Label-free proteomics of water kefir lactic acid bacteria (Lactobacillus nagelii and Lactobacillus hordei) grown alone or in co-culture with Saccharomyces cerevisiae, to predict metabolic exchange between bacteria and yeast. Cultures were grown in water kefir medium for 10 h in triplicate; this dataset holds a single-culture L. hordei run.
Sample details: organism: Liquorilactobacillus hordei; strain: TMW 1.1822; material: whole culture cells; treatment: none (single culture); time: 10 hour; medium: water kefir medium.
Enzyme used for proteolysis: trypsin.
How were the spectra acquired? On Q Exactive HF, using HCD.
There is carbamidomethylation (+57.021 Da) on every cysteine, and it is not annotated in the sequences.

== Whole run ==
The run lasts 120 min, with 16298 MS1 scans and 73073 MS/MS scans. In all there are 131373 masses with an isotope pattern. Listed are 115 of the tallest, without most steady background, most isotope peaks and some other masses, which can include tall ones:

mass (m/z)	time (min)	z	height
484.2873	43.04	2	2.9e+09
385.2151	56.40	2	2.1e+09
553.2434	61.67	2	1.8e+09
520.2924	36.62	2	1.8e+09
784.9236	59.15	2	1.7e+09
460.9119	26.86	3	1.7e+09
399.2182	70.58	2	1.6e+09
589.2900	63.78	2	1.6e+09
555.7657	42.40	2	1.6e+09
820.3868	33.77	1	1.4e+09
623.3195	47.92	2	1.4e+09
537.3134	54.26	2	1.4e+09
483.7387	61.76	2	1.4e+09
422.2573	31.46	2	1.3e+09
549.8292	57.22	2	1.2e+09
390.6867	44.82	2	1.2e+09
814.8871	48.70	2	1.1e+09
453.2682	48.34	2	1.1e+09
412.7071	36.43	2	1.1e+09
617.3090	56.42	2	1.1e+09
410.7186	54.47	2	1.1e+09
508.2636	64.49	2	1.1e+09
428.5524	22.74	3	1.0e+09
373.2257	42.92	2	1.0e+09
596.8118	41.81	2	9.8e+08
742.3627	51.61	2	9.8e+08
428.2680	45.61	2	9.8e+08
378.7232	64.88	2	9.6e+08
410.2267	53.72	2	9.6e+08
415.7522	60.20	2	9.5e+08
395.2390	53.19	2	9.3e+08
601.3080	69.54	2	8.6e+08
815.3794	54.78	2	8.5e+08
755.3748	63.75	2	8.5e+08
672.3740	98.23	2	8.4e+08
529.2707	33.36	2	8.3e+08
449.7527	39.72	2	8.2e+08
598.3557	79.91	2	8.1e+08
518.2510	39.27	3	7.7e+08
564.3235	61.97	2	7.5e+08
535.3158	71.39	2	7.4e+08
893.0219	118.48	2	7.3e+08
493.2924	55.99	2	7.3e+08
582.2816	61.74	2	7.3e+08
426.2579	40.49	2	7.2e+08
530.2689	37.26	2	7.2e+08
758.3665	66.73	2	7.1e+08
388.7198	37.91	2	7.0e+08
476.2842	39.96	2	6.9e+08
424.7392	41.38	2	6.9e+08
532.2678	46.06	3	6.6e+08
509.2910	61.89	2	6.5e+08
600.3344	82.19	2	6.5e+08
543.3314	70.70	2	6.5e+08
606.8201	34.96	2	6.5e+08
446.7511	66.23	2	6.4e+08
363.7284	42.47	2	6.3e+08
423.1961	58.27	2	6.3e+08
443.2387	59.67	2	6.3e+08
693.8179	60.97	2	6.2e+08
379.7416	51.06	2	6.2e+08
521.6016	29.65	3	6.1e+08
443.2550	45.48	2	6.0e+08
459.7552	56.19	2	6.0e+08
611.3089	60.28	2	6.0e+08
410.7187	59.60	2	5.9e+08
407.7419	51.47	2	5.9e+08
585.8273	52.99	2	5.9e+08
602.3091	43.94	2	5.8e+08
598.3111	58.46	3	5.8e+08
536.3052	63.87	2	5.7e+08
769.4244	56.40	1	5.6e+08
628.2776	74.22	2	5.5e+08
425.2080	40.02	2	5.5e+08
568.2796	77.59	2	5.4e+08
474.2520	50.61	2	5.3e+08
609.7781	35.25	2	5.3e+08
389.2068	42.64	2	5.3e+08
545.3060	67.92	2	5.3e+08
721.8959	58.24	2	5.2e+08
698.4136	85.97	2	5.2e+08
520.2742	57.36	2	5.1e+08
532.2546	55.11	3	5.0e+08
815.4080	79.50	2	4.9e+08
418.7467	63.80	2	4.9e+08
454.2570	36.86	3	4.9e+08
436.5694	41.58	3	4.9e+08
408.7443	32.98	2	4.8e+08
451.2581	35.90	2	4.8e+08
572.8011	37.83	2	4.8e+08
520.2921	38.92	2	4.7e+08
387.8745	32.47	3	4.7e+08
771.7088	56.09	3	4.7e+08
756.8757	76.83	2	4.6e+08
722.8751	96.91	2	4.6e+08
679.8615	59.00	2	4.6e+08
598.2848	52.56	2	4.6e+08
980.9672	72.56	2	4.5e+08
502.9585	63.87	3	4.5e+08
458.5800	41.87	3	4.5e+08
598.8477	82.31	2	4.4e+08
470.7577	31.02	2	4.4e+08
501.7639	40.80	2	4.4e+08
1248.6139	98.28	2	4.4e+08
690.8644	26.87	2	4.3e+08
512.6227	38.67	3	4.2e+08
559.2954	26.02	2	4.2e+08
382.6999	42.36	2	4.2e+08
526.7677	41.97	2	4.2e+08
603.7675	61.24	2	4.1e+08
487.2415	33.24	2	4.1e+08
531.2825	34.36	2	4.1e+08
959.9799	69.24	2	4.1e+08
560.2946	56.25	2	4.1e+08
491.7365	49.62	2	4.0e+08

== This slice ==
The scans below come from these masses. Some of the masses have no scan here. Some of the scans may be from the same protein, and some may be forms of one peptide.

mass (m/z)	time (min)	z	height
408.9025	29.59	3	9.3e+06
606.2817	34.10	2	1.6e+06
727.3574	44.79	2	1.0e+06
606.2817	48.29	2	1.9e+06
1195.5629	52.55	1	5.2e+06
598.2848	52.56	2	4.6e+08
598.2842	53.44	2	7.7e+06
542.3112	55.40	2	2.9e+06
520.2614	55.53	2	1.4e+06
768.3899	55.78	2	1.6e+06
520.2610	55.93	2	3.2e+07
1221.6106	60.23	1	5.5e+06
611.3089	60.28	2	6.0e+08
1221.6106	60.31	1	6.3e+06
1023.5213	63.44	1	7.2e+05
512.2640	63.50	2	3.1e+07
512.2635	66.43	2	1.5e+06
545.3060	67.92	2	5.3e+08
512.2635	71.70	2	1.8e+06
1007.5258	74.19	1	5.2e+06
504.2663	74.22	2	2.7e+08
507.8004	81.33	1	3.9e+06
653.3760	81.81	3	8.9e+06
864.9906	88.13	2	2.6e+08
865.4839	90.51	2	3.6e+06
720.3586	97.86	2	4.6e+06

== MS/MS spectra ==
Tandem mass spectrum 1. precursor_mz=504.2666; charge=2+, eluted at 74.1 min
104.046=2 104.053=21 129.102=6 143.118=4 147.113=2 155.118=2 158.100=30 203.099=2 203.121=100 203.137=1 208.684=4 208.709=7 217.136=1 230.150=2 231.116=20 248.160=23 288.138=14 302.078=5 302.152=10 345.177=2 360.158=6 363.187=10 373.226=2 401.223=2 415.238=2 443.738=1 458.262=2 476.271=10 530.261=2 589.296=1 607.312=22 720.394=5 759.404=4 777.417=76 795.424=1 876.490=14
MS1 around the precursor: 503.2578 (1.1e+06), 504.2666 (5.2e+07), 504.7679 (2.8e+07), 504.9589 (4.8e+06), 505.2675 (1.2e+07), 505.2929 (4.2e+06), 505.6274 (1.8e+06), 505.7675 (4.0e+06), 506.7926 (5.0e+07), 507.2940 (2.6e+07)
Assigned peaks:
mz,ion
147.113,y_1
248.160,y_2
363.187,y_3
476.271,y_4
607.312,y_5
720.394,y_6
777.417,y_7
876.490,y_8
231.116,b_2
288.138,b_3
401.223,b_4
129.102,y_1-H2O
230.150,y_2-H2O
345.177,y_3-H2O
458.262,y_4-H2O
589.296,y_5-H2O
759.404,y_7-H2O
203.121,a_2
373.226,a_4
302.152,int. GIM
360.158,int. MLD
415.238,int. GIML
104.053,immonium M
Peptide matches:
1. MVGIMLDTK - 0.99

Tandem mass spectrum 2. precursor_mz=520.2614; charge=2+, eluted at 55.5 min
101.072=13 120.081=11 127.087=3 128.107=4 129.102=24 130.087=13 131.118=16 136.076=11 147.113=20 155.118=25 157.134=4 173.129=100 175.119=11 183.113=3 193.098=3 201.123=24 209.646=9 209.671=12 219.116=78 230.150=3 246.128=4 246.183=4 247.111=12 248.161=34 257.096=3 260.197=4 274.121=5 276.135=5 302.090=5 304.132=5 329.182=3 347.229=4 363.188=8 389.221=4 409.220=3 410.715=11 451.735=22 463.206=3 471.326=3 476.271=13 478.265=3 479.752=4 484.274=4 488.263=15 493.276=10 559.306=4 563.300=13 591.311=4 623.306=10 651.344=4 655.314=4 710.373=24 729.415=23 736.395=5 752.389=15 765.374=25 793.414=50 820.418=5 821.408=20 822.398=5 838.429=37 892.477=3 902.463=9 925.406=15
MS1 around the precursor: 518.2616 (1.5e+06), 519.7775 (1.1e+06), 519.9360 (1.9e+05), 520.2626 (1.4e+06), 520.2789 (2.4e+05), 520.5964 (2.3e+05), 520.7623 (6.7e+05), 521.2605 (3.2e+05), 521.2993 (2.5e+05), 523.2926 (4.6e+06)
Against scan 1, the neutral mass is about 31.99 Da heavier. Recurring here: that scan's y_1, y_2, y_3 and y_4.
Assigned peaks:
mz,ion
147.113,y_1
248.161,y_2
363.188,y_3
476.271,y_4
623.306,y_5
736.395,y_6
793.414,y_7
892.477,y_8
247.111,b_2
304.132,b_3
129.102,y_1-H2O
130.087,y_1-NH3
230.150,y_2-H2O
559.306,y_5-CH4SO
729.415,y_7-CH4SO
183.113,b_2-CH4SO
219.116,a_2
276.135,a_3
488.263,precursor-CH4SO^2
Peptide matches:
1. M[+15.9949]VGIM[+15.9949]LDTK - 0.99

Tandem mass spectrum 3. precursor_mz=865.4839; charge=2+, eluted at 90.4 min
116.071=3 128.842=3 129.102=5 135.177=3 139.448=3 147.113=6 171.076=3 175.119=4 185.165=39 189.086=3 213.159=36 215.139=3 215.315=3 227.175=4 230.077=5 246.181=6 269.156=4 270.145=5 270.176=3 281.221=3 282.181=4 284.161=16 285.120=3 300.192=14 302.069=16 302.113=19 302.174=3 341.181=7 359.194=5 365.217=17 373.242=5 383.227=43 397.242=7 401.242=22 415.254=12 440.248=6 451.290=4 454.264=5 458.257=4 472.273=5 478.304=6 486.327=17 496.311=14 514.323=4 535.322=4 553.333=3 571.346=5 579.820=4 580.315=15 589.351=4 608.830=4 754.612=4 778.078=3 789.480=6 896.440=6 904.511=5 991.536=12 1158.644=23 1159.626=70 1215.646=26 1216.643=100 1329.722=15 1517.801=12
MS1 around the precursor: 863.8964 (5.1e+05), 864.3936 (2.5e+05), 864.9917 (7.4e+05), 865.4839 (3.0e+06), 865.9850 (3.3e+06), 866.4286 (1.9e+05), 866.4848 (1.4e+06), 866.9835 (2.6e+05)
Assigned peaks:
mz,ion
147.113,y_1
246.181,y_2
589.351,y_5
789.480,y_7
904.511,y_8
991.536,y_9
1159.626,y_11
580.315,y_11^2
1216.643,y_12
608.830,y_12^2
1329.722,y_13
1517.801,y_15
213.159,b_2
300.192,b_3
401.242,b_4
514.323,b_5
571.346,b_6
129.102,y_1-H2O
282.181,b_3-H2O
383.227,b_4-H2O
496.311,b_5-H2O
553.333,b_6-H2O
185.165,a_2
373.242,a_4
486.327,a_5
171.076,int. ST-H2O
189.086,int. ST
215.139,int. TL
284.161,int. STL-H2O
302.174,int. STL
359.194,int. STLG
Peptide matches:
1. IVSTLGPASN[+0.9840]SLETIVK - 0.98

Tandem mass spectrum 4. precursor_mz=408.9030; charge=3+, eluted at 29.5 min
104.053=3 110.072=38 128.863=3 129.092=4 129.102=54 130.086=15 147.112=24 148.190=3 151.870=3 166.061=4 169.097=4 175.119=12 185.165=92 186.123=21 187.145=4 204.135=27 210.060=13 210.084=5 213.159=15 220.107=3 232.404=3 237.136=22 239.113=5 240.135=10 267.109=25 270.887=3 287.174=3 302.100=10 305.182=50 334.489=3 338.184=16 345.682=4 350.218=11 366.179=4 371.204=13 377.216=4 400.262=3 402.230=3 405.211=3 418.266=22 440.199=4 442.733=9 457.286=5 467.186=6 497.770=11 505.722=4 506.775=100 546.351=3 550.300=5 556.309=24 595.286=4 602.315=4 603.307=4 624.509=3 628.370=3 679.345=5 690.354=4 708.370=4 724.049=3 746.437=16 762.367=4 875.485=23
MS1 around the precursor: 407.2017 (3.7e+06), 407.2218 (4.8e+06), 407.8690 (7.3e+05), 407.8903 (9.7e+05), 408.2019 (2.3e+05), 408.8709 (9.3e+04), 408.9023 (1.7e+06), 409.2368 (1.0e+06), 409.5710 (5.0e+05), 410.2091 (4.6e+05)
Assigned peaks:
mz,ion
147.112,y_1
204.135,y_2
305.182,y_3
418.266,y_4
746.437,y_7
875.485,y_8
506.775,y_9^2
338.184,y_9^3
556.309,y_10^2
213.159,b_2
350.218,b_3
240.135,b_4^2
550.300,b_5
679.345,b_6
129.102,y_1-H2O
130.086,y_1-NH3
186.123,y_2-H2O
287.174,y_3-H2O
497.770,y_9-H2O^2
185.165,a_2
237.136,int. VH
239.113,int. HE-CO
267.109,int. HE
366.179,int. VHE
467.186,int. HEAE
110.072,immonium H
Peptide matches:
1. LVHEAEKITGK - 0.99

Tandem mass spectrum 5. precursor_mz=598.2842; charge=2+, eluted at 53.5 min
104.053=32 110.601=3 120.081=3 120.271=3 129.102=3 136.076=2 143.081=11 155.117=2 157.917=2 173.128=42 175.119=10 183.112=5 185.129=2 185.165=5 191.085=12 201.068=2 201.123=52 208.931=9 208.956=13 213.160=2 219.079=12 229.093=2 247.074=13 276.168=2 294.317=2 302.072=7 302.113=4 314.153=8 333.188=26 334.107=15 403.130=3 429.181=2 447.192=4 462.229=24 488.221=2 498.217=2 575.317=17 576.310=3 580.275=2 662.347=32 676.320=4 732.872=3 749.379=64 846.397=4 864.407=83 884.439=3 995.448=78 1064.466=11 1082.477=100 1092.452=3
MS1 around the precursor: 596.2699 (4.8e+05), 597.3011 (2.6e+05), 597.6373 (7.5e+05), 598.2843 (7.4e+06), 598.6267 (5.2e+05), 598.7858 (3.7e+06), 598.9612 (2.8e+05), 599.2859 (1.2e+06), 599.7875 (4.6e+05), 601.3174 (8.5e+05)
Assigned peaks:
mz,ion
175.119,y_1
276.168,y_2
333.188,y_3
462.229,y_4
575.317,y_5
662.347,y_6
749.379,y_7
864.407,y_8
995.448,y_9
1082.477,y_10
201.123,b_2
447.192,b_4
846.397,y_8-H2O
1064.466,y_10-H2O
183.112,b_2-H2O
314.153,b_3-H2O
429.181,b_4-H2O
173.128,a_2
191.085,int. SM-CO
201.068,int. SM-H2O
219.079,int. SM
247.074,int. MD
334.107,int. SMD
104.053,immonium M
Peptide matches:
1. ISMDSSIEGTR - 0.99

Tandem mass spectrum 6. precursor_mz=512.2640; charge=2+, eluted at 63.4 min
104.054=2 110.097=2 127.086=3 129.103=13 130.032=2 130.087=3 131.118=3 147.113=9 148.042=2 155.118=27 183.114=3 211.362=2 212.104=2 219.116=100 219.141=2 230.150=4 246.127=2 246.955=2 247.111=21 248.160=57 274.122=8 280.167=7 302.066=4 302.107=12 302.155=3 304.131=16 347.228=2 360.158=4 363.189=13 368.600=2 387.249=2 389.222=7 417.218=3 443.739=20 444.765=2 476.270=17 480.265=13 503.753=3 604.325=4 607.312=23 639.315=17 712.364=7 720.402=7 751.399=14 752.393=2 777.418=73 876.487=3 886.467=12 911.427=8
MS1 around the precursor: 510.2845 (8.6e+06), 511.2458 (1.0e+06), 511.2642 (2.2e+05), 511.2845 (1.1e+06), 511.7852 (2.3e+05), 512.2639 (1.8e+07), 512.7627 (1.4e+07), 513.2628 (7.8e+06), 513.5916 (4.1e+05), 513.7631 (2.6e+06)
Compared with scan 2, this peptide measures about 15.99 Da lighter. Shared peaks include scan 2's b_2, b_3, y_1, y_2, y_3 and y_4. Moved by the same mass: that scan's y_5 to 607.312, y_6 to 720.402, y_7 to 777.418, y_8 to 876.487.
Assigned peaks:
mz,ion
147.113,y_1
248.160,y_2
363.189,y_3
476.270,y_4
607.312,y_5
720.402,y_6
777.418,y_7
876.487,y_8
247.111,b_2
304.131,b_3
417.218,b_4
129.103,y_1-H2O
130.087,y_1-NH3
230.150,y_2-H2O
183.114,b_2-CH4SO
219.116,a_2
389.222,a_4
480.265,precursor-CH4SO^2
503.753,precursor-NH3^2
302.155,int. GIM
360.158,int. MLD
104.054,immonium M
Peptide matches:
1. M[+15.9949]VGIMLDTK - 0.99

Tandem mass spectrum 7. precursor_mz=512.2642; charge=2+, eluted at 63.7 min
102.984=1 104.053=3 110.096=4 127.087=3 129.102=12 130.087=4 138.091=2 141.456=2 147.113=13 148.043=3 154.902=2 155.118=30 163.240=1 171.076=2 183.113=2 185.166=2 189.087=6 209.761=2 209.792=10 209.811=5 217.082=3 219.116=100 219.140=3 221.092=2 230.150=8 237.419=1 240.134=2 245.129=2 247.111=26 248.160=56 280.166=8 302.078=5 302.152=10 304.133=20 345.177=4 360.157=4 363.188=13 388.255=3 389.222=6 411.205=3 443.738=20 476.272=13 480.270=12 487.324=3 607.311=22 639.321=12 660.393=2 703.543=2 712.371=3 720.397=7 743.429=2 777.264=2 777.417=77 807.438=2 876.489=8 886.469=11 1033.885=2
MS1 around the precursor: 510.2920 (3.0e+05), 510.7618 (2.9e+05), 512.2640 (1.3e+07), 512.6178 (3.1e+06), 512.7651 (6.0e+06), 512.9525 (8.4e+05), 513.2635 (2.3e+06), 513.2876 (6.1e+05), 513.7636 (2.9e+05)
The same precursor as scan 6 and at about the same time. Recurring here: that scan's y_1, y_2, y_3, y_4, y_5, y_6, y_7 and y_8.
Assigned peaks:
mz,ion
147.113,y_1
248.160,y_2
363.188,y_3
476.272,y_4
607.311,y_5
720.397,y_6
777.417,y_7
876.489,y_8
247.111,b_2
304.133,b_3
129.102,y_1-H2O
130.087,y_1-NH3
230.150,y_2-H2O
345.177,y_3-H2O
183.113,b_2-CH4SO
240.134,b_3-CH4SO
712.371,b_7-CH4SO
219.116,a_2
189.087,int. DT-CO
217.082,int. DT
302.152,int. GIM
360.157,int. MLD
104.053,immonium M
Peptide matches:
1. M[+15.9949]VGIMLDTK - 0.99

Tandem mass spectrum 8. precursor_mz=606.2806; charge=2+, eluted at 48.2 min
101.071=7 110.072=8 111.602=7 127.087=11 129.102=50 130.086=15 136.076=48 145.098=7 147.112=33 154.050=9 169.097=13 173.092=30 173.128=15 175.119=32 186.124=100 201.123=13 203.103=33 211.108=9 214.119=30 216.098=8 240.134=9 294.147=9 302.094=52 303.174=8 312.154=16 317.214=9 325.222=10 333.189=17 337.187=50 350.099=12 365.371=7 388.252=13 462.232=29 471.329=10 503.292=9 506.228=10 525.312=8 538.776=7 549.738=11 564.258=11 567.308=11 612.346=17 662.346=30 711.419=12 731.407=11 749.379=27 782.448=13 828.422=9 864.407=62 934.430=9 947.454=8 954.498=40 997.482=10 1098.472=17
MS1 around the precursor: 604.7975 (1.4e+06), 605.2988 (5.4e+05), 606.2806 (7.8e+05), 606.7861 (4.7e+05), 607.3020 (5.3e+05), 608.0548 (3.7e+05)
Against scan 5, the neutral mass is about 15.99 Da heavier. The peaks in common include that scan's b_2, y_1, y_3, y_4, y_6, y_7 and y_8. Shifted by that mass: that scan's y_10 to 1098.472.
Assigned peaks:
mz,ion
175.119,y_1
333.189,y_3
462.232,y_4
662.346,y_6
749.379,y_7
864.407,y_8
506.228,y_9^2
1098.472,y_10
549.738,y_10^2
201.123,b_2
173.128,a_2
350.099,int. SM[+15.9949]D
Peptide matches:
1. ISM[+15.9949]DSSIEGTR - 0.99

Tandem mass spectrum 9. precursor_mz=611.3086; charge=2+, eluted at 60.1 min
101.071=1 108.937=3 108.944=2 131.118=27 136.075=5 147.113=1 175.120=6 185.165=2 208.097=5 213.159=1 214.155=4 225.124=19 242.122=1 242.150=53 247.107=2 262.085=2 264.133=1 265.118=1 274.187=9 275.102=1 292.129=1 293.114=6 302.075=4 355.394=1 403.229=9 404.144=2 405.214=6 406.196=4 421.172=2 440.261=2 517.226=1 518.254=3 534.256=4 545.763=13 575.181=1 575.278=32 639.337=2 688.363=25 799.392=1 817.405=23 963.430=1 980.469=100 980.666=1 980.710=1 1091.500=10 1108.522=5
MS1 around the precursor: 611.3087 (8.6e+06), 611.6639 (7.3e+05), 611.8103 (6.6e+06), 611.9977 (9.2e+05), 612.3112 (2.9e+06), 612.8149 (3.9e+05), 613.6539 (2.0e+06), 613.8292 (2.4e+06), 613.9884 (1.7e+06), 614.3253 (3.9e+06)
Assigned peaks:
mz,ion
175.120,y_1
274.187,y_2
403.229,y_3
518.254,y_4
575.278,y_5
688.363,y_6
817.405,y_7
980.469,y_8
1108.522,y_9
242.150,b_2
405.214,b_3
534.256,b_4
799.392,y_7-H2O
1091.500,y_9-NH3
545.763,y_9-H2O^2
225.124,b_2-NH3
517.226,b_4-NH3
214.155,a_2
264.133,int. QY-CO
265.118,int. YE-CO
275.102,int. YE-H2O
292.129,int. QY
293.114,int. YE
406.196,int. YEI
421.172,int. QYE
101.071,immonium Q
136.075,immonium Y
Peptide matches:
1. IQYEIGDEVR - 0.99

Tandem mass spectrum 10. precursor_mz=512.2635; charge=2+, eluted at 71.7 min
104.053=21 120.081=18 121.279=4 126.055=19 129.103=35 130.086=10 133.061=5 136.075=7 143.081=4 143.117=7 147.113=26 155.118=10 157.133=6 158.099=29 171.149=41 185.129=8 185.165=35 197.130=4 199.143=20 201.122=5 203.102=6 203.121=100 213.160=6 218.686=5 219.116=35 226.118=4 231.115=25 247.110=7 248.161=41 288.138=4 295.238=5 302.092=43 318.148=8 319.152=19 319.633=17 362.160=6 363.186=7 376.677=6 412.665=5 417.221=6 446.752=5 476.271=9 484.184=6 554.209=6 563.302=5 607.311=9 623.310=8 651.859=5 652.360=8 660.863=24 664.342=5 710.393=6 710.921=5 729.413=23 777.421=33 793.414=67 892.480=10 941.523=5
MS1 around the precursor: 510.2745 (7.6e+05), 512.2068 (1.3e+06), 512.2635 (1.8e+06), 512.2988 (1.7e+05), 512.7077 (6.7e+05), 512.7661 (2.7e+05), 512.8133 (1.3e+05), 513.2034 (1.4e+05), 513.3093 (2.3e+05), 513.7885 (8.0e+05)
The same precursor as scan 6, but 8 min later. A modification may sit on another residue here, which would move the fragments between the two sites. The peaks in common include scan 6's y_1, y_2, y_3 and y_4.
Assigned peaks:
mz,ion
147.113,y_1
248.161,y_2
363.186,y_3
476.271,y_4
623.310,y_5
793.414,y_7
892.480,y_8
231.115,b_2
288.138,b_3
129.103,y_1-H2O
130.086,y_1-NH3
729.413,y_7-CH4SO
203.121,a_2
318.148,int. GIM[+15.9949]
417.221,int. VGIM[+15.9949]
104.053,immonium M
Peptide matches:
1. MVGIM[+15.9949]LDTK - 0.99

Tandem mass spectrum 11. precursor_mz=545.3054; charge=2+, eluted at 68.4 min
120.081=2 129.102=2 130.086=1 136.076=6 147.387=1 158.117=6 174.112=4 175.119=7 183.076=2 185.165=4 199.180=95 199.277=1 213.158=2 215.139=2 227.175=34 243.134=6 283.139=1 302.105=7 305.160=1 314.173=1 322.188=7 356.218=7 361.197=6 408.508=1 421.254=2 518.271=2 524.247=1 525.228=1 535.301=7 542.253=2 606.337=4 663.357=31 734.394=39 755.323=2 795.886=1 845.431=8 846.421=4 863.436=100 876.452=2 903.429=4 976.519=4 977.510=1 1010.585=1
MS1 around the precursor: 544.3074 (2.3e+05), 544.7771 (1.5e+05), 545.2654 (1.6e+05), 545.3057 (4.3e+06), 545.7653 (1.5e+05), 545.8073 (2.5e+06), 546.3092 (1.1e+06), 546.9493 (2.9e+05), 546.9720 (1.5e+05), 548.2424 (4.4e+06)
Assigned peaks:
mz,ion
175.119,y_1
322.188,y_2
421.254,y_3
535.301,y_4
606.337,y_5
663.357,y_6
734.394,y_7
863.436,y_8
976.519,y_9
227.175,b_2
356.218,b_3
305.160,y_2-NH3
518.271,y_4-NH3
845.431,y_8-H2O
199.180,a_2
215.139,int. IE-CO
243.134,int. IE
314.173,int. IEA
120.081,immonium F
Peptide matches:
1. LIEAGANVFR - 0.99

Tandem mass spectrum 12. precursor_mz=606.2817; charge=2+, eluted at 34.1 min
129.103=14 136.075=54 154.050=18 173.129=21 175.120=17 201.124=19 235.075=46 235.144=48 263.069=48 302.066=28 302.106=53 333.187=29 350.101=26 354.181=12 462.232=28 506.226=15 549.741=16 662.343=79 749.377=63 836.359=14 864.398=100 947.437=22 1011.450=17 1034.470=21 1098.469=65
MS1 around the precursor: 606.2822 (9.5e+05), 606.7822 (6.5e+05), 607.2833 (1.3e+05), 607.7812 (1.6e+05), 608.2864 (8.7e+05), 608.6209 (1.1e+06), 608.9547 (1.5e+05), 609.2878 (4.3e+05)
Same precursor as scan 8, but 14 min earlier. Recurring here: that scan's y_3, y_4, y_6, y_7, y_8, y_9^2, y_10 and y_10^2.
Assigned peaks:
mz,ion
175.120,y_1
333.187,y_3
462.232,y_4
662.343,y_6
749.377,y_7
864.398,y_8
1011.450,y_9
506.226,y_9^2
1098.469,y_10
549.741,y_10^2
201.124,b_2
947.437,y_9-CH4SO
1034.470,y_10-CH4SO
173.129,a_2
235.075,int. SM[+15.9949]
263.069,int. M[+15.9949]D
350.101,int. SM[+15.9949]D
Peptide matches:
1. ISM[+15.9949]DSSIEGTR - 0.99

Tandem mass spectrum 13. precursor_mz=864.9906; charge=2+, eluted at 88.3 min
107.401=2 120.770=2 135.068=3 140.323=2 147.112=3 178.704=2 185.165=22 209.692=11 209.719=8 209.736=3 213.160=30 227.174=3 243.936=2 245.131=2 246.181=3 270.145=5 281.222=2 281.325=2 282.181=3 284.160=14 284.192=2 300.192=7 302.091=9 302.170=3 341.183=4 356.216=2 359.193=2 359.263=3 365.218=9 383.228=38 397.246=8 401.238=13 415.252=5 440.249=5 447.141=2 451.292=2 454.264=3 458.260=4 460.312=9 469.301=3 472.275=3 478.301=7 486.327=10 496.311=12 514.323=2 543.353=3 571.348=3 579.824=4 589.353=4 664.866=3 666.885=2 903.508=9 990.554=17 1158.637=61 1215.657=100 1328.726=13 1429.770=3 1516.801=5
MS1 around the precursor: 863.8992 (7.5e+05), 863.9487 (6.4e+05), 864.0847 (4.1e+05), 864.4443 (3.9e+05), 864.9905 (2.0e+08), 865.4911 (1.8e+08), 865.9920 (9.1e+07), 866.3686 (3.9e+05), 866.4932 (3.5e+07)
Against scan 3, this peptide measures about 0.99 Da lighter. Recurring here: scan 3's b_2, b_3, b_4, b_5, b_6, y_1, y_2 and y_5. Shifted by that mass, divided by the ion's charge: that scan's y_8 to 903.508, y_9 to 990.554, y_11 to 1158.637, y_11^2 to 579.824, y_12 to 1215.657.
Assigned peaks:
mz,ion
147.112,y_1
246.181,y_2
359.263,y_3
460.312,y_4
589.353,y_5
903.508,y_8
990.554,y_9
1158.637,y_11
579.824,y_11^2
1215.657,y_12
1328.726,y_13
664.866,y_13^2
1429.770,y_14
1516.801,y_15
213.160,b_2
300.192,b_3
401.238,b_4
514.323,b_5
571.348,b_6
282.181,b_3-H2O
383.228,b_4-H2O
496.311,b_5-H2O
185.165,a_2
486.327,a_5
284.160,int. STL-H2O
302.170,int. STL
359.193,int. STLG
Peptide matches:
1. IVSTLGPASNSLETIVK - 0.99

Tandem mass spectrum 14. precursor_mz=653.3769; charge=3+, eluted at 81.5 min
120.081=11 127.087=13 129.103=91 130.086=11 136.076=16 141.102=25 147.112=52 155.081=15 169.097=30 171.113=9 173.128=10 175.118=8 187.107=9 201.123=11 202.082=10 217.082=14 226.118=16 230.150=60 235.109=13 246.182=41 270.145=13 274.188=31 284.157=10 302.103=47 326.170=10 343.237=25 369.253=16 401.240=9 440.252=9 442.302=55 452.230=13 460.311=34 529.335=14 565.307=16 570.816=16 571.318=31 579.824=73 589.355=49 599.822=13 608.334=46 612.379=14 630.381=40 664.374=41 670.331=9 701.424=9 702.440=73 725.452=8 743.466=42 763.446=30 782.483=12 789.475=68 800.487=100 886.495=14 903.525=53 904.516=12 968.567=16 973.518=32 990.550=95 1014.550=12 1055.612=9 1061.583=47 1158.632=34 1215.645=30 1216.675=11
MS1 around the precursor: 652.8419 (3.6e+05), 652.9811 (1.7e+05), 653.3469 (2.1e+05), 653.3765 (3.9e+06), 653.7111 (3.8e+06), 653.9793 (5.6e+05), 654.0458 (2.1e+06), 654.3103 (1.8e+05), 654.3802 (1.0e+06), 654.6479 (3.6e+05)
Against scan 13, the neutral mass is about 229.14 Da heavier. The peaks in common include that scan's y_2, y_4, y_5, y_8, y_9, y_11, y_11^2 and y_12. Shifted by that mass: that scan's b_2 to 442.302 (b_4 here), b_3 to 529.335 (b_5 here), b_4 to 630.381 (b_6 here), b_5 to 743.466 (b_7 here), b_6 to 800.487 (b_8 here).
Assigned peaks:
mz,ion
147.112,y_1
246.182,y_2
460.311,y_4
589.355,y_5
702.440,y_6
789.475,y_7
903.525,y_8
990.550,y_9
1061.583,y_10
1158.632,y_11
579.824,y_11^2
1215.645,y_12
608.334,y_12^2
230.150,b_2
343.237,b_3
442.302,b_4
529.335,b_5
630.381,b_6
743.466,b_7
800.487,b_8
968.567,b_10
1055.612,b_11
129.103,y_1-H2O
130.086,y_1-NH3
886.495,y_8-NH3
973.518,y_9-NH3
570.816,y_11-H2O^2
599.822,y_12-NH3^2
612.379,b_6-H2O
725.452,b_7-H2O
782.483,b_8-H2O
127.087,int. GP-CO
141.102,int. PA-CO
155.081,int. GP
169.097,int. PA
171.113,int. LG
173.128,int. SL-CO
187.107,int. VS
201.123,int. SL
202.082,int. SN
226.118,int. GPA
401.240,int. IVST
Peptide matches:
1. TKIVSTLGPASNSLETIVK - 0.99

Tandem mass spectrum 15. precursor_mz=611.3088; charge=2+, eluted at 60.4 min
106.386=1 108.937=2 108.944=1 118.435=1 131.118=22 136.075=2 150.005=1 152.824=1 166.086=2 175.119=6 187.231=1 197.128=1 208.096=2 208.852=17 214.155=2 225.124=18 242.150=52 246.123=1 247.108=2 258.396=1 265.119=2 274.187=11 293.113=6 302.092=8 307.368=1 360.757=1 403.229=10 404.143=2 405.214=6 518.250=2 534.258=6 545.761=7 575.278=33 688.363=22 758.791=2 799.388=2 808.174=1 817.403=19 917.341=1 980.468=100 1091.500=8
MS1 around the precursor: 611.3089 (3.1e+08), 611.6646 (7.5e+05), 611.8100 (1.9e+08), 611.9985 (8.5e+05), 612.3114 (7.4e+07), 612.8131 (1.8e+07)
Same precursor as scan 9 and at about the same time. Shared peaks include that scan's b_4, y_1, y_2, y_3, y_5, y_6, y_7 and y_8.
Assigned peaks:
mz,ion
175.119,y_1
274.187,y_2
403.229,y_3
575.278,y_5
688.363,y_6
817.403,y_7
980.468,y_8
242.150,b_2
405.214,b_3
534.258,b_4
799.388,y_7-H2O
1091.500,y_9-NH3
545.761,y_9-H2O^2
225.124,b_2-NH3
214.155,a_2
265.119,int. YE-CO
293.113,int. YE
136.075,immonium Y
Peptide matches:
1. IQYEIGDEVR - 0.99

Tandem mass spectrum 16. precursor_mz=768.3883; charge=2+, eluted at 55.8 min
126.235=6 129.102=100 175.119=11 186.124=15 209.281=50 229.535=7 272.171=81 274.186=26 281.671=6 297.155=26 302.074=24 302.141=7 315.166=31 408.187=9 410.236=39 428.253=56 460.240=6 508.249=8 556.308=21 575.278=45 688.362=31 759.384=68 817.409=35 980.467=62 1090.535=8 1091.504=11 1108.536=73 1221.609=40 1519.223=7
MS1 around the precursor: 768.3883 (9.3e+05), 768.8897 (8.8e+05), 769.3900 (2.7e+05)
Against scan 15, this peptide measures about 314.16 Da heavier. Recurring here: scan 15's y_1, y_2, y_5, y_6, y_7 and y_8. Shifted by that mass: scan 15's b_2 to 556.308 (b_5 here).
Assigned peaks:
mz,ion
175.119,y_1
274.186,y_2
575.278,y_5
688.362,y_6
817.409,y_7
980.467,y_8
1221.609,y_10
315.166,b_3
428.253,b_4
556.308,b_5
1091.504,y_9-NH3
297.155,b_3-H2O
410.236,b_4-H2O
759.384,precursor-H2O^2
186.124,int. GK
Peptide matches:
1. EGKIQYEIGDEVR - 0.99

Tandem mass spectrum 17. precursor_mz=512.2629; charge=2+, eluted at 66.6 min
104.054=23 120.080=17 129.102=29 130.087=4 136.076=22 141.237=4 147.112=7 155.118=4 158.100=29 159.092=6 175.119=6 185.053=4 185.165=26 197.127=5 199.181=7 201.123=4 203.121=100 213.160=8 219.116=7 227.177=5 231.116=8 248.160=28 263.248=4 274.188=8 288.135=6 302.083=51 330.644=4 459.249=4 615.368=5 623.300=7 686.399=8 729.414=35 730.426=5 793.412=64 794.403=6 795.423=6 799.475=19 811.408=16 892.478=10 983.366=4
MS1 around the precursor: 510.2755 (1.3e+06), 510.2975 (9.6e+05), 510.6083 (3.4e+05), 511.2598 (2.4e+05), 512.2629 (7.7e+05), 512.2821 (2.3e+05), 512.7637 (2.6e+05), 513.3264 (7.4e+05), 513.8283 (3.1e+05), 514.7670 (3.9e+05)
Same precursor as scan 10, but 5 min earlier. The peaks in common include scan 10's b_2, b_3, y_1, y_2, y_5, y_7 and y_8.
Assigned peaks:
mz,ion
147.112,y_1
248.160,y_2
623.300,y_5
793.412,y_7
892.478,y_8
231.116,b_2
288.135,b_3
129.102,y_1-H2O
130.087,y_1-NH3
459.249,y_4-NH3
729.414,y_7-CH4SO
203.121,a_2
104.054,immonium M
Peptide matches:
1. MVGIM[+15.9949]LDTK - 0.99

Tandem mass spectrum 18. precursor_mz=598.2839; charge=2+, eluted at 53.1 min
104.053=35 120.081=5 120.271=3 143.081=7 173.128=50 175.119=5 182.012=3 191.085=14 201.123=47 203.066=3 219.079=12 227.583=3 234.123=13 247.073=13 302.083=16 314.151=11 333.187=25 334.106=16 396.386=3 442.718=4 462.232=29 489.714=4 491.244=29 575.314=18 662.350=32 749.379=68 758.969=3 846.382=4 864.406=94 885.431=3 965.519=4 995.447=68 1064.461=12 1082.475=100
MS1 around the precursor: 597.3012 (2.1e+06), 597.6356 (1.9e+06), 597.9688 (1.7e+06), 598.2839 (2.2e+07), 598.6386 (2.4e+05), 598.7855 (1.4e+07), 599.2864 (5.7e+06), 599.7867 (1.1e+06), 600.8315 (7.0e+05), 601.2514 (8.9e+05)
The same precursor as scan 5 and at about the same time. The peaks in common include that scan's y_3, y_4, y_5, y_6, y_7, y_8, y_9 and y_10.
Assigned peaks:
mz,ion
175.119,y_1
333.187,y_3
462.232,y_4
575.314,y_5
662.350,y_6
749.379,y_7
864.406,y_8
995.447,y_9
1082.475,y_10
201.123,b_2
489.714,y_9-NH3^2
1064.461,y_10-H2O
314.151,b_3-H2O
173.128,a_2
191.085,int. SM-CO
203.066,int. DS
219.079,int. SM
247.073,int. MD
334.106,int. SMD
104.053,immonium M
Peptide matches:
1. ISMDSSIEGTR - 0.99

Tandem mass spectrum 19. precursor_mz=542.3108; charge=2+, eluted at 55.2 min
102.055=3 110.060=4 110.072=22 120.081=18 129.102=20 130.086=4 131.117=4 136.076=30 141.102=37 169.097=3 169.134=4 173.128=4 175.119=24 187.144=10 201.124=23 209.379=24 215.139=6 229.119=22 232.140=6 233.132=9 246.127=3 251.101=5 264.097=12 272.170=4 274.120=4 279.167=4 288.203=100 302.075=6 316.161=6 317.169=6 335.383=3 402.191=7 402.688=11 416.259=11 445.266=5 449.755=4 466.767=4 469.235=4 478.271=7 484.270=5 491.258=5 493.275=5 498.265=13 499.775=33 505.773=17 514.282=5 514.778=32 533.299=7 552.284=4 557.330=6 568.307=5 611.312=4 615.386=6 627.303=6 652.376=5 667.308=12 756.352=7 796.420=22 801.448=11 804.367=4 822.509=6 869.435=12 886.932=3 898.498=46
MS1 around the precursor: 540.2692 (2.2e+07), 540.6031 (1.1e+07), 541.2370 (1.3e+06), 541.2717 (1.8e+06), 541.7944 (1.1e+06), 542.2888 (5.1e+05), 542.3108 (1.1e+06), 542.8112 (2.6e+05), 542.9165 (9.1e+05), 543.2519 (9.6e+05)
Assigned peaks:
mz,ion
175.119,y_1
288.203,y_2
615.386,y_5
478.271,y_8^2
469.235,b_4
568.307,b_5
796.420,b_7
533.299,precursor-H2O^2
Peptide matches:
1. KPQDVLDIR - 0.99

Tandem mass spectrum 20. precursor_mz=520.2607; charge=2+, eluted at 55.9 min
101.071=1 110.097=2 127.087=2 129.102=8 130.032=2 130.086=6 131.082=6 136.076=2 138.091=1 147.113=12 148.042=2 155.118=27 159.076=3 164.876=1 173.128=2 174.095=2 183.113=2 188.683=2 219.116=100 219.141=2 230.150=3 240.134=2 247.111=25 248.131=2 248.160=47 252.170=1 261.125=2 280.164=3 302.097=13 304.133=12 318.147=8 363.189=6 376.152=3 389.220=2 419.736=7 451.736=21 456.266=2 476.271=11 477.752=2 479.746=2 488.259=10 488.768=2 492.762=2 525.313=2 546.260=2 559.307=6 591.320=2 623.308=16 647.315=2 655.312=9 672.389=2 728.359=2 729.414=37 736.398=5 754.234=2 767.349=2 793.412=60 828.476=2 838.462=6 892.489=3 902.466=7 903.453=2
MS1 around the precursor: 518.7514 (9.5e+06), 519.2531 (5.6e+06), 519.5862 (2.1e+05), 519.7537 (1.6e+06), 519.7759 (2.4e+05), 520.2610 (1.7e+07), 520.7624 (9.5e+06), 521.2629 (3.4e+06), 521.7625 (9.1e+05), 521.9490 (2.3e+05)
Same precursor as scan 2 and at about the same time. The peaks in common include scan 2's y_1, y_2, y_3, y_4, y_5, y_6, y_7 and y_8.
Assigned peaks:
mz,ion
147.113,y_1
248.160,y_2
363.189,y_3
476.271,y_4
623.308,y_5
736.398,y_6
793.412,y_7
892.489,y_8
247.111,b_2
304.133,b_3
129.102,y_1-H2O
130.086,y_1-NH3
230.150,y_2-H2O
559.307,y_5-CH4SO
672.389,y_6-CH4SO
729.414,y_7-CH4SO
183.113,b_2-CH4SO
240.134,b_3-CH4SO
219.116,a_2
488.259,precursor-CH4SO^2
261.125,int. IM[+15.9949]
318.147,int. GIM[+15.9949]
376.152,int. M[+15.9949]LD
Peptide matches:
1. M[+15.9949]VGIM[+15.9949]LDTK - 0.99

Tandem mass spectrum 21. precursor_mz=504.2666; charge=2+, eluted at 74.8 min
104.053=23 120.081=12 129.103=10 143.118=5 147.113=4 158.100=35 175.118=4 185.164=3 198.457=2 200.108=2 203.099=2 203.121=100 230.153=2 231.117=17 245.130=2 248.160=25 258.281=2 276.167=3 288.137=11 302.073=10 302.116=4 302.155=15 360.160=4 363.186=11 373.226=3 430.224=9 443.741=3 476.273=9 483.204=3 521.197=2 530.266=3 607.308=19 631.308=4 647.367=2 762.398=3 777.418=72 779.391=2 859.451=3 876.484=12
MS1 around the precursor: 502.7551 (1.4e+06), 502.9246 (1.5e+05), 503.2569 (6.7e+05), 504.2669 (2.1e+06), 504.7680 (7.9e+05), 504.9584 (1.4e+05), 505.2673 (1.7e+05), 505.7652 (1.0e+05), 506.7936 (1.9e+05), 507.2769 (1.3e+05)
The same precursor as scan 1. Recurring here: that scan's b_3, y_1, y_2, y_3, y_4, y_5, y_7 and y_8.
Assigned peaks:
mz,ion
147.113,y_1
248.160,y_2
363.186,y_3
476.273,y_4
607.308,y_5
777.418,y_7
876.484,y_8
231.117,b_2
288.137,b_3
129.103,y_1-H2O
230.153,y_2-H2O
859.451,y_8-NH3
203.121,a_2
245.130,int. IM
302.155,int. GIM
360.160,int. MLD
104.053,immonium M
Peptide matches:
1. MVGIMLDTK - 0.99

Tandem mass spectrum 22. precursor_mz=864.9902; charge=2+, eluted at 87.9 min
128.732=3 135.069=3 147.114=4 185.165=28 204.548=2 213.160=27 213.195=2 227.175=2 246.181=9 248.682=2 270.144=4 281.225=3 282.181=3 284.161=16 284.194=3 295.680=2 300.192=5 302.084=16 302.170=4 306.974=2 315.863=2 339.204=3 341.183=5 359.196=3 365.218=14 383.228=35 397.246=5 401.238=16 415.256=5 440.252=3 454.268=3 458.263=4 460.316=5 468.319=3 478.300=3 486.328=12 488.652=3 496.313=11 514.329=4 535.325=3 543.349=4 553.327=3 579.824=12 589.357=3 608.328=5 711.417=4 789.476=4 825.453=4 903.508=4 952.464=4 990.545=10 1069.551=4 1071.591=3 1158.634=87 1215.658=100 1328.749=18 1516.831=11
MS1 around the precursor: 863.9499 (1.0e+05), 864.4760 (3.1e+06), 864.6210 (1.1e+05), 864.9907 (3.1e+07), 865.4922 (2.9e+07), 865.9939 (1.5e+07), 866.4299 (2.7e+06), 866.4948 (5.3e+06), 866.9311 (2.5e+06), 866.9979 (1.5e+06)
The same precursor as scan 13 and at about the same time. Recurring here: scan 13's y_5, y_8, y_9, y_11, y_11^2, y_12, y_13 and y_15.
Assigned peaks:
mz,ion
147.114,y_1
246.181,y_2
460.316,y_4
589.357,y_5
789.476,y_7
903.508,y_8
990.545,y_9
1158.634,y_11
579.824,y_11^2
1215.658,y_12
608.328,y_12^2
1328.749,y_13
1516.831,y_15
213.160,b_2
300.192,b_3
401.238,b_4
514.329,b_5
282.181,b_3-H2O
383.228,b_4-H2O
496.313,b_5-H2O
553.327,b_6-H2O
185.165,a_2
486.328,a_5
284.161,int. STL-H2O
302.170,int. STL
339.204,int. LGPA
Peptide matches:
1. IVSTLGPASNSLETIVK - 0.99

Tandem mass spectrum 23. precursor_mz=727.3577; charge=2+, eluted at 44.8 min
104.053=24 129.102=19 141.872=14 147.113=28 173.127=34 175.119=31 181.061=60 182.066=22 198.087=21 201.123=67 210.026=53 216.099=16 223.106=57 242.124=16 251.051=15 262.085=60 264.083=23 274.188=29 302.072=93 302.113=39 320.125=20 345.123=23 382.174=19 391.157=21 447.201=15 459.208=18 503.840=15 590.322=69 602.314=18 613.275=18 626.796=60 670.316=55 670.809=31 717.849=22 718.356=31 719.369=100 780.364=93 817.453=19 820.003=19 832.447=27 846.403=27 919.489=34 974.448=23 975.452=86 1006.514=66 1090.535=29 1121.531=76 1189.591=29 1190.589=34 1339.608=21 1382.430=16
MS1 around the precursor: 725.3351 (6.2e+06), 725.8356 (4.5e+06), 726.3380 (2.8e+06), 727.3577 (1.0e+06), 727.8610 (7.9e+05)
Assigned peaks:
mz,ion
147.113,y_1
590.322,y_5
719.369,y_6
832.447,y_7
919.489,y_8
1006.514,y_9
1121.531,y_10
626.796,y_11^2
1339.608,y_12
670.316,y_12^2
201.123,b_2
129.102,y_1-H2O
173.127,a_2
717.849,precursor-H2O^2
104.053,immonium M
718.356,precursor-H2O^2 13C
Peptide matches:
1. ISMDSSIEGTREK at M+1 - 0.99

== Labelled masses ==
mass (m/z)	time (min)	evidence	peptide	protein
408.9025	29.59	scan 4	LVHEAEKITGK	Pyruvate kinase (A0A3Q8CXL4)
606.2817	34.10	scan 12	ISM[+15.9949]DSSIEGTR	Pyruvate kinase (A0A3Q8CXL4)
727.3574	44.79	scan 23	ISMDSSIEGTREK at M+1	Pyruvate kinase (A0A3Q8CXL4)
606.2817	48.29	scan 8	ISM[+15.9949]DSSIEGTR	Pyruvate kinase (A0A3Q8CXL4)
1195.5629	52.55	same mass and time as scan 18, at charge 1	ISMDSSIEGTR	Pyruvate kinase (A0A3Q8CXL4)
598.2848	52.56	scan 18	ISMDSSIEGTR	Pyruvate kinase (A0A3Q8CXL4)
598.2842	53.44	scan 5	ISMDSSIEGTR	Pyruvate kinase (A0A3Q8CXL4)
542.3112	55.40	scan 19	KPQDVLDIR	a variant or close relative of Pyruvate kinase (A0A3Q8CXL4)
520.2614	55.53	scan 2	M[+15.9949]VGIM[+15.9949]LDTK	Pyruvate kinase (A0A3Q8CXL4)
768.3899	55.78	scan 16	EGKIQYEIGDEVR	Pyruvate kinase (A0A3Q8CXL4)
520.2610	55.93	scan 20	M[+15.9949]VGIM[+15.9949]LDTK	Pyruvate kinase (A0A3Q8CXL4)
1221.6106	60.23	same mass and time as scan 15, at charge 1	IQYEIGDEVR	Pyruvate kinase (A0A3Q8CXL4)
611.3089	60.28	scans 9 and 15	IQYEIGDEVR	Pyruvate kinase (A0A3Q8CXL4)
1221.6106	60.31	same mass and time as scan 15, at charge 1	IQYEIGDEVR	Pyruvate kinase (A0A3Q8CXL4)
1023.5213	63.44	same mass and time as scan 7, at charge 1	M[+15.9949]VGIMLDTK	Pyruvate kinase (A0A3Q8CXL4)
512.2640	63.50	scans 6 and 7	M[+15.9949]VGIMLDTK	Pyruvate kinase (A0A3Q8CXL4)
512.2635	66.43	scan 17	MVGIM[+15.9949]LDTK	Pyruvate kinase (A0A3Q8CXL4)
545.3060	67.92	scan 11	LIEAGANVFR	Pyruvate kinase (A0A3Q8CXL4)
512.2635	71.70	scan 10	MVGIM[+15.9949]LDTK	Pyruvate kinase (A0A3Q8CXL4)
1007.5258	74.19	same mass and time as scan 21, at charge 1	MVGIMLDTK	Pyruvate kinase (A0A3Q8CXL4)
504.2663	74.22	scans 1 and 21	MVGIMLDTK	Pyruvate kinase (A0A3Q8CXL4)
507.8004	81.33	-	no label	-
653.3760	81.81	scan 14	TKIVSTLGPASNSLETIVK	Pyruvate kinase (A0A3Q8CXL4)
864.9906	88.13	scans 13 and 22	IVSTLGPASNSLETIVK	Pyruvate kinase (A0A3Q8CXL4)
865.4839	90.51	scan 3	IVSTLGPASN[+0.9840]SLETIVK	Pyruvate kinase (A0A3Q8CXL4)
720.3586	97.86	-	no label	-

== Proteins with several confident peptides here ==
- Scans 1, 2, 3, 4, 5, 6, 7, 8, 9, 10, 11, 12, 13, 14, 15, 16, 17, 18, 19, 20, 21, 22 and 23: 10 peptides of Pyruvate kinase (BSQ49_06445, A0A3Q8CXL4, Liquorilactobacillus hordei) or of its close relatives.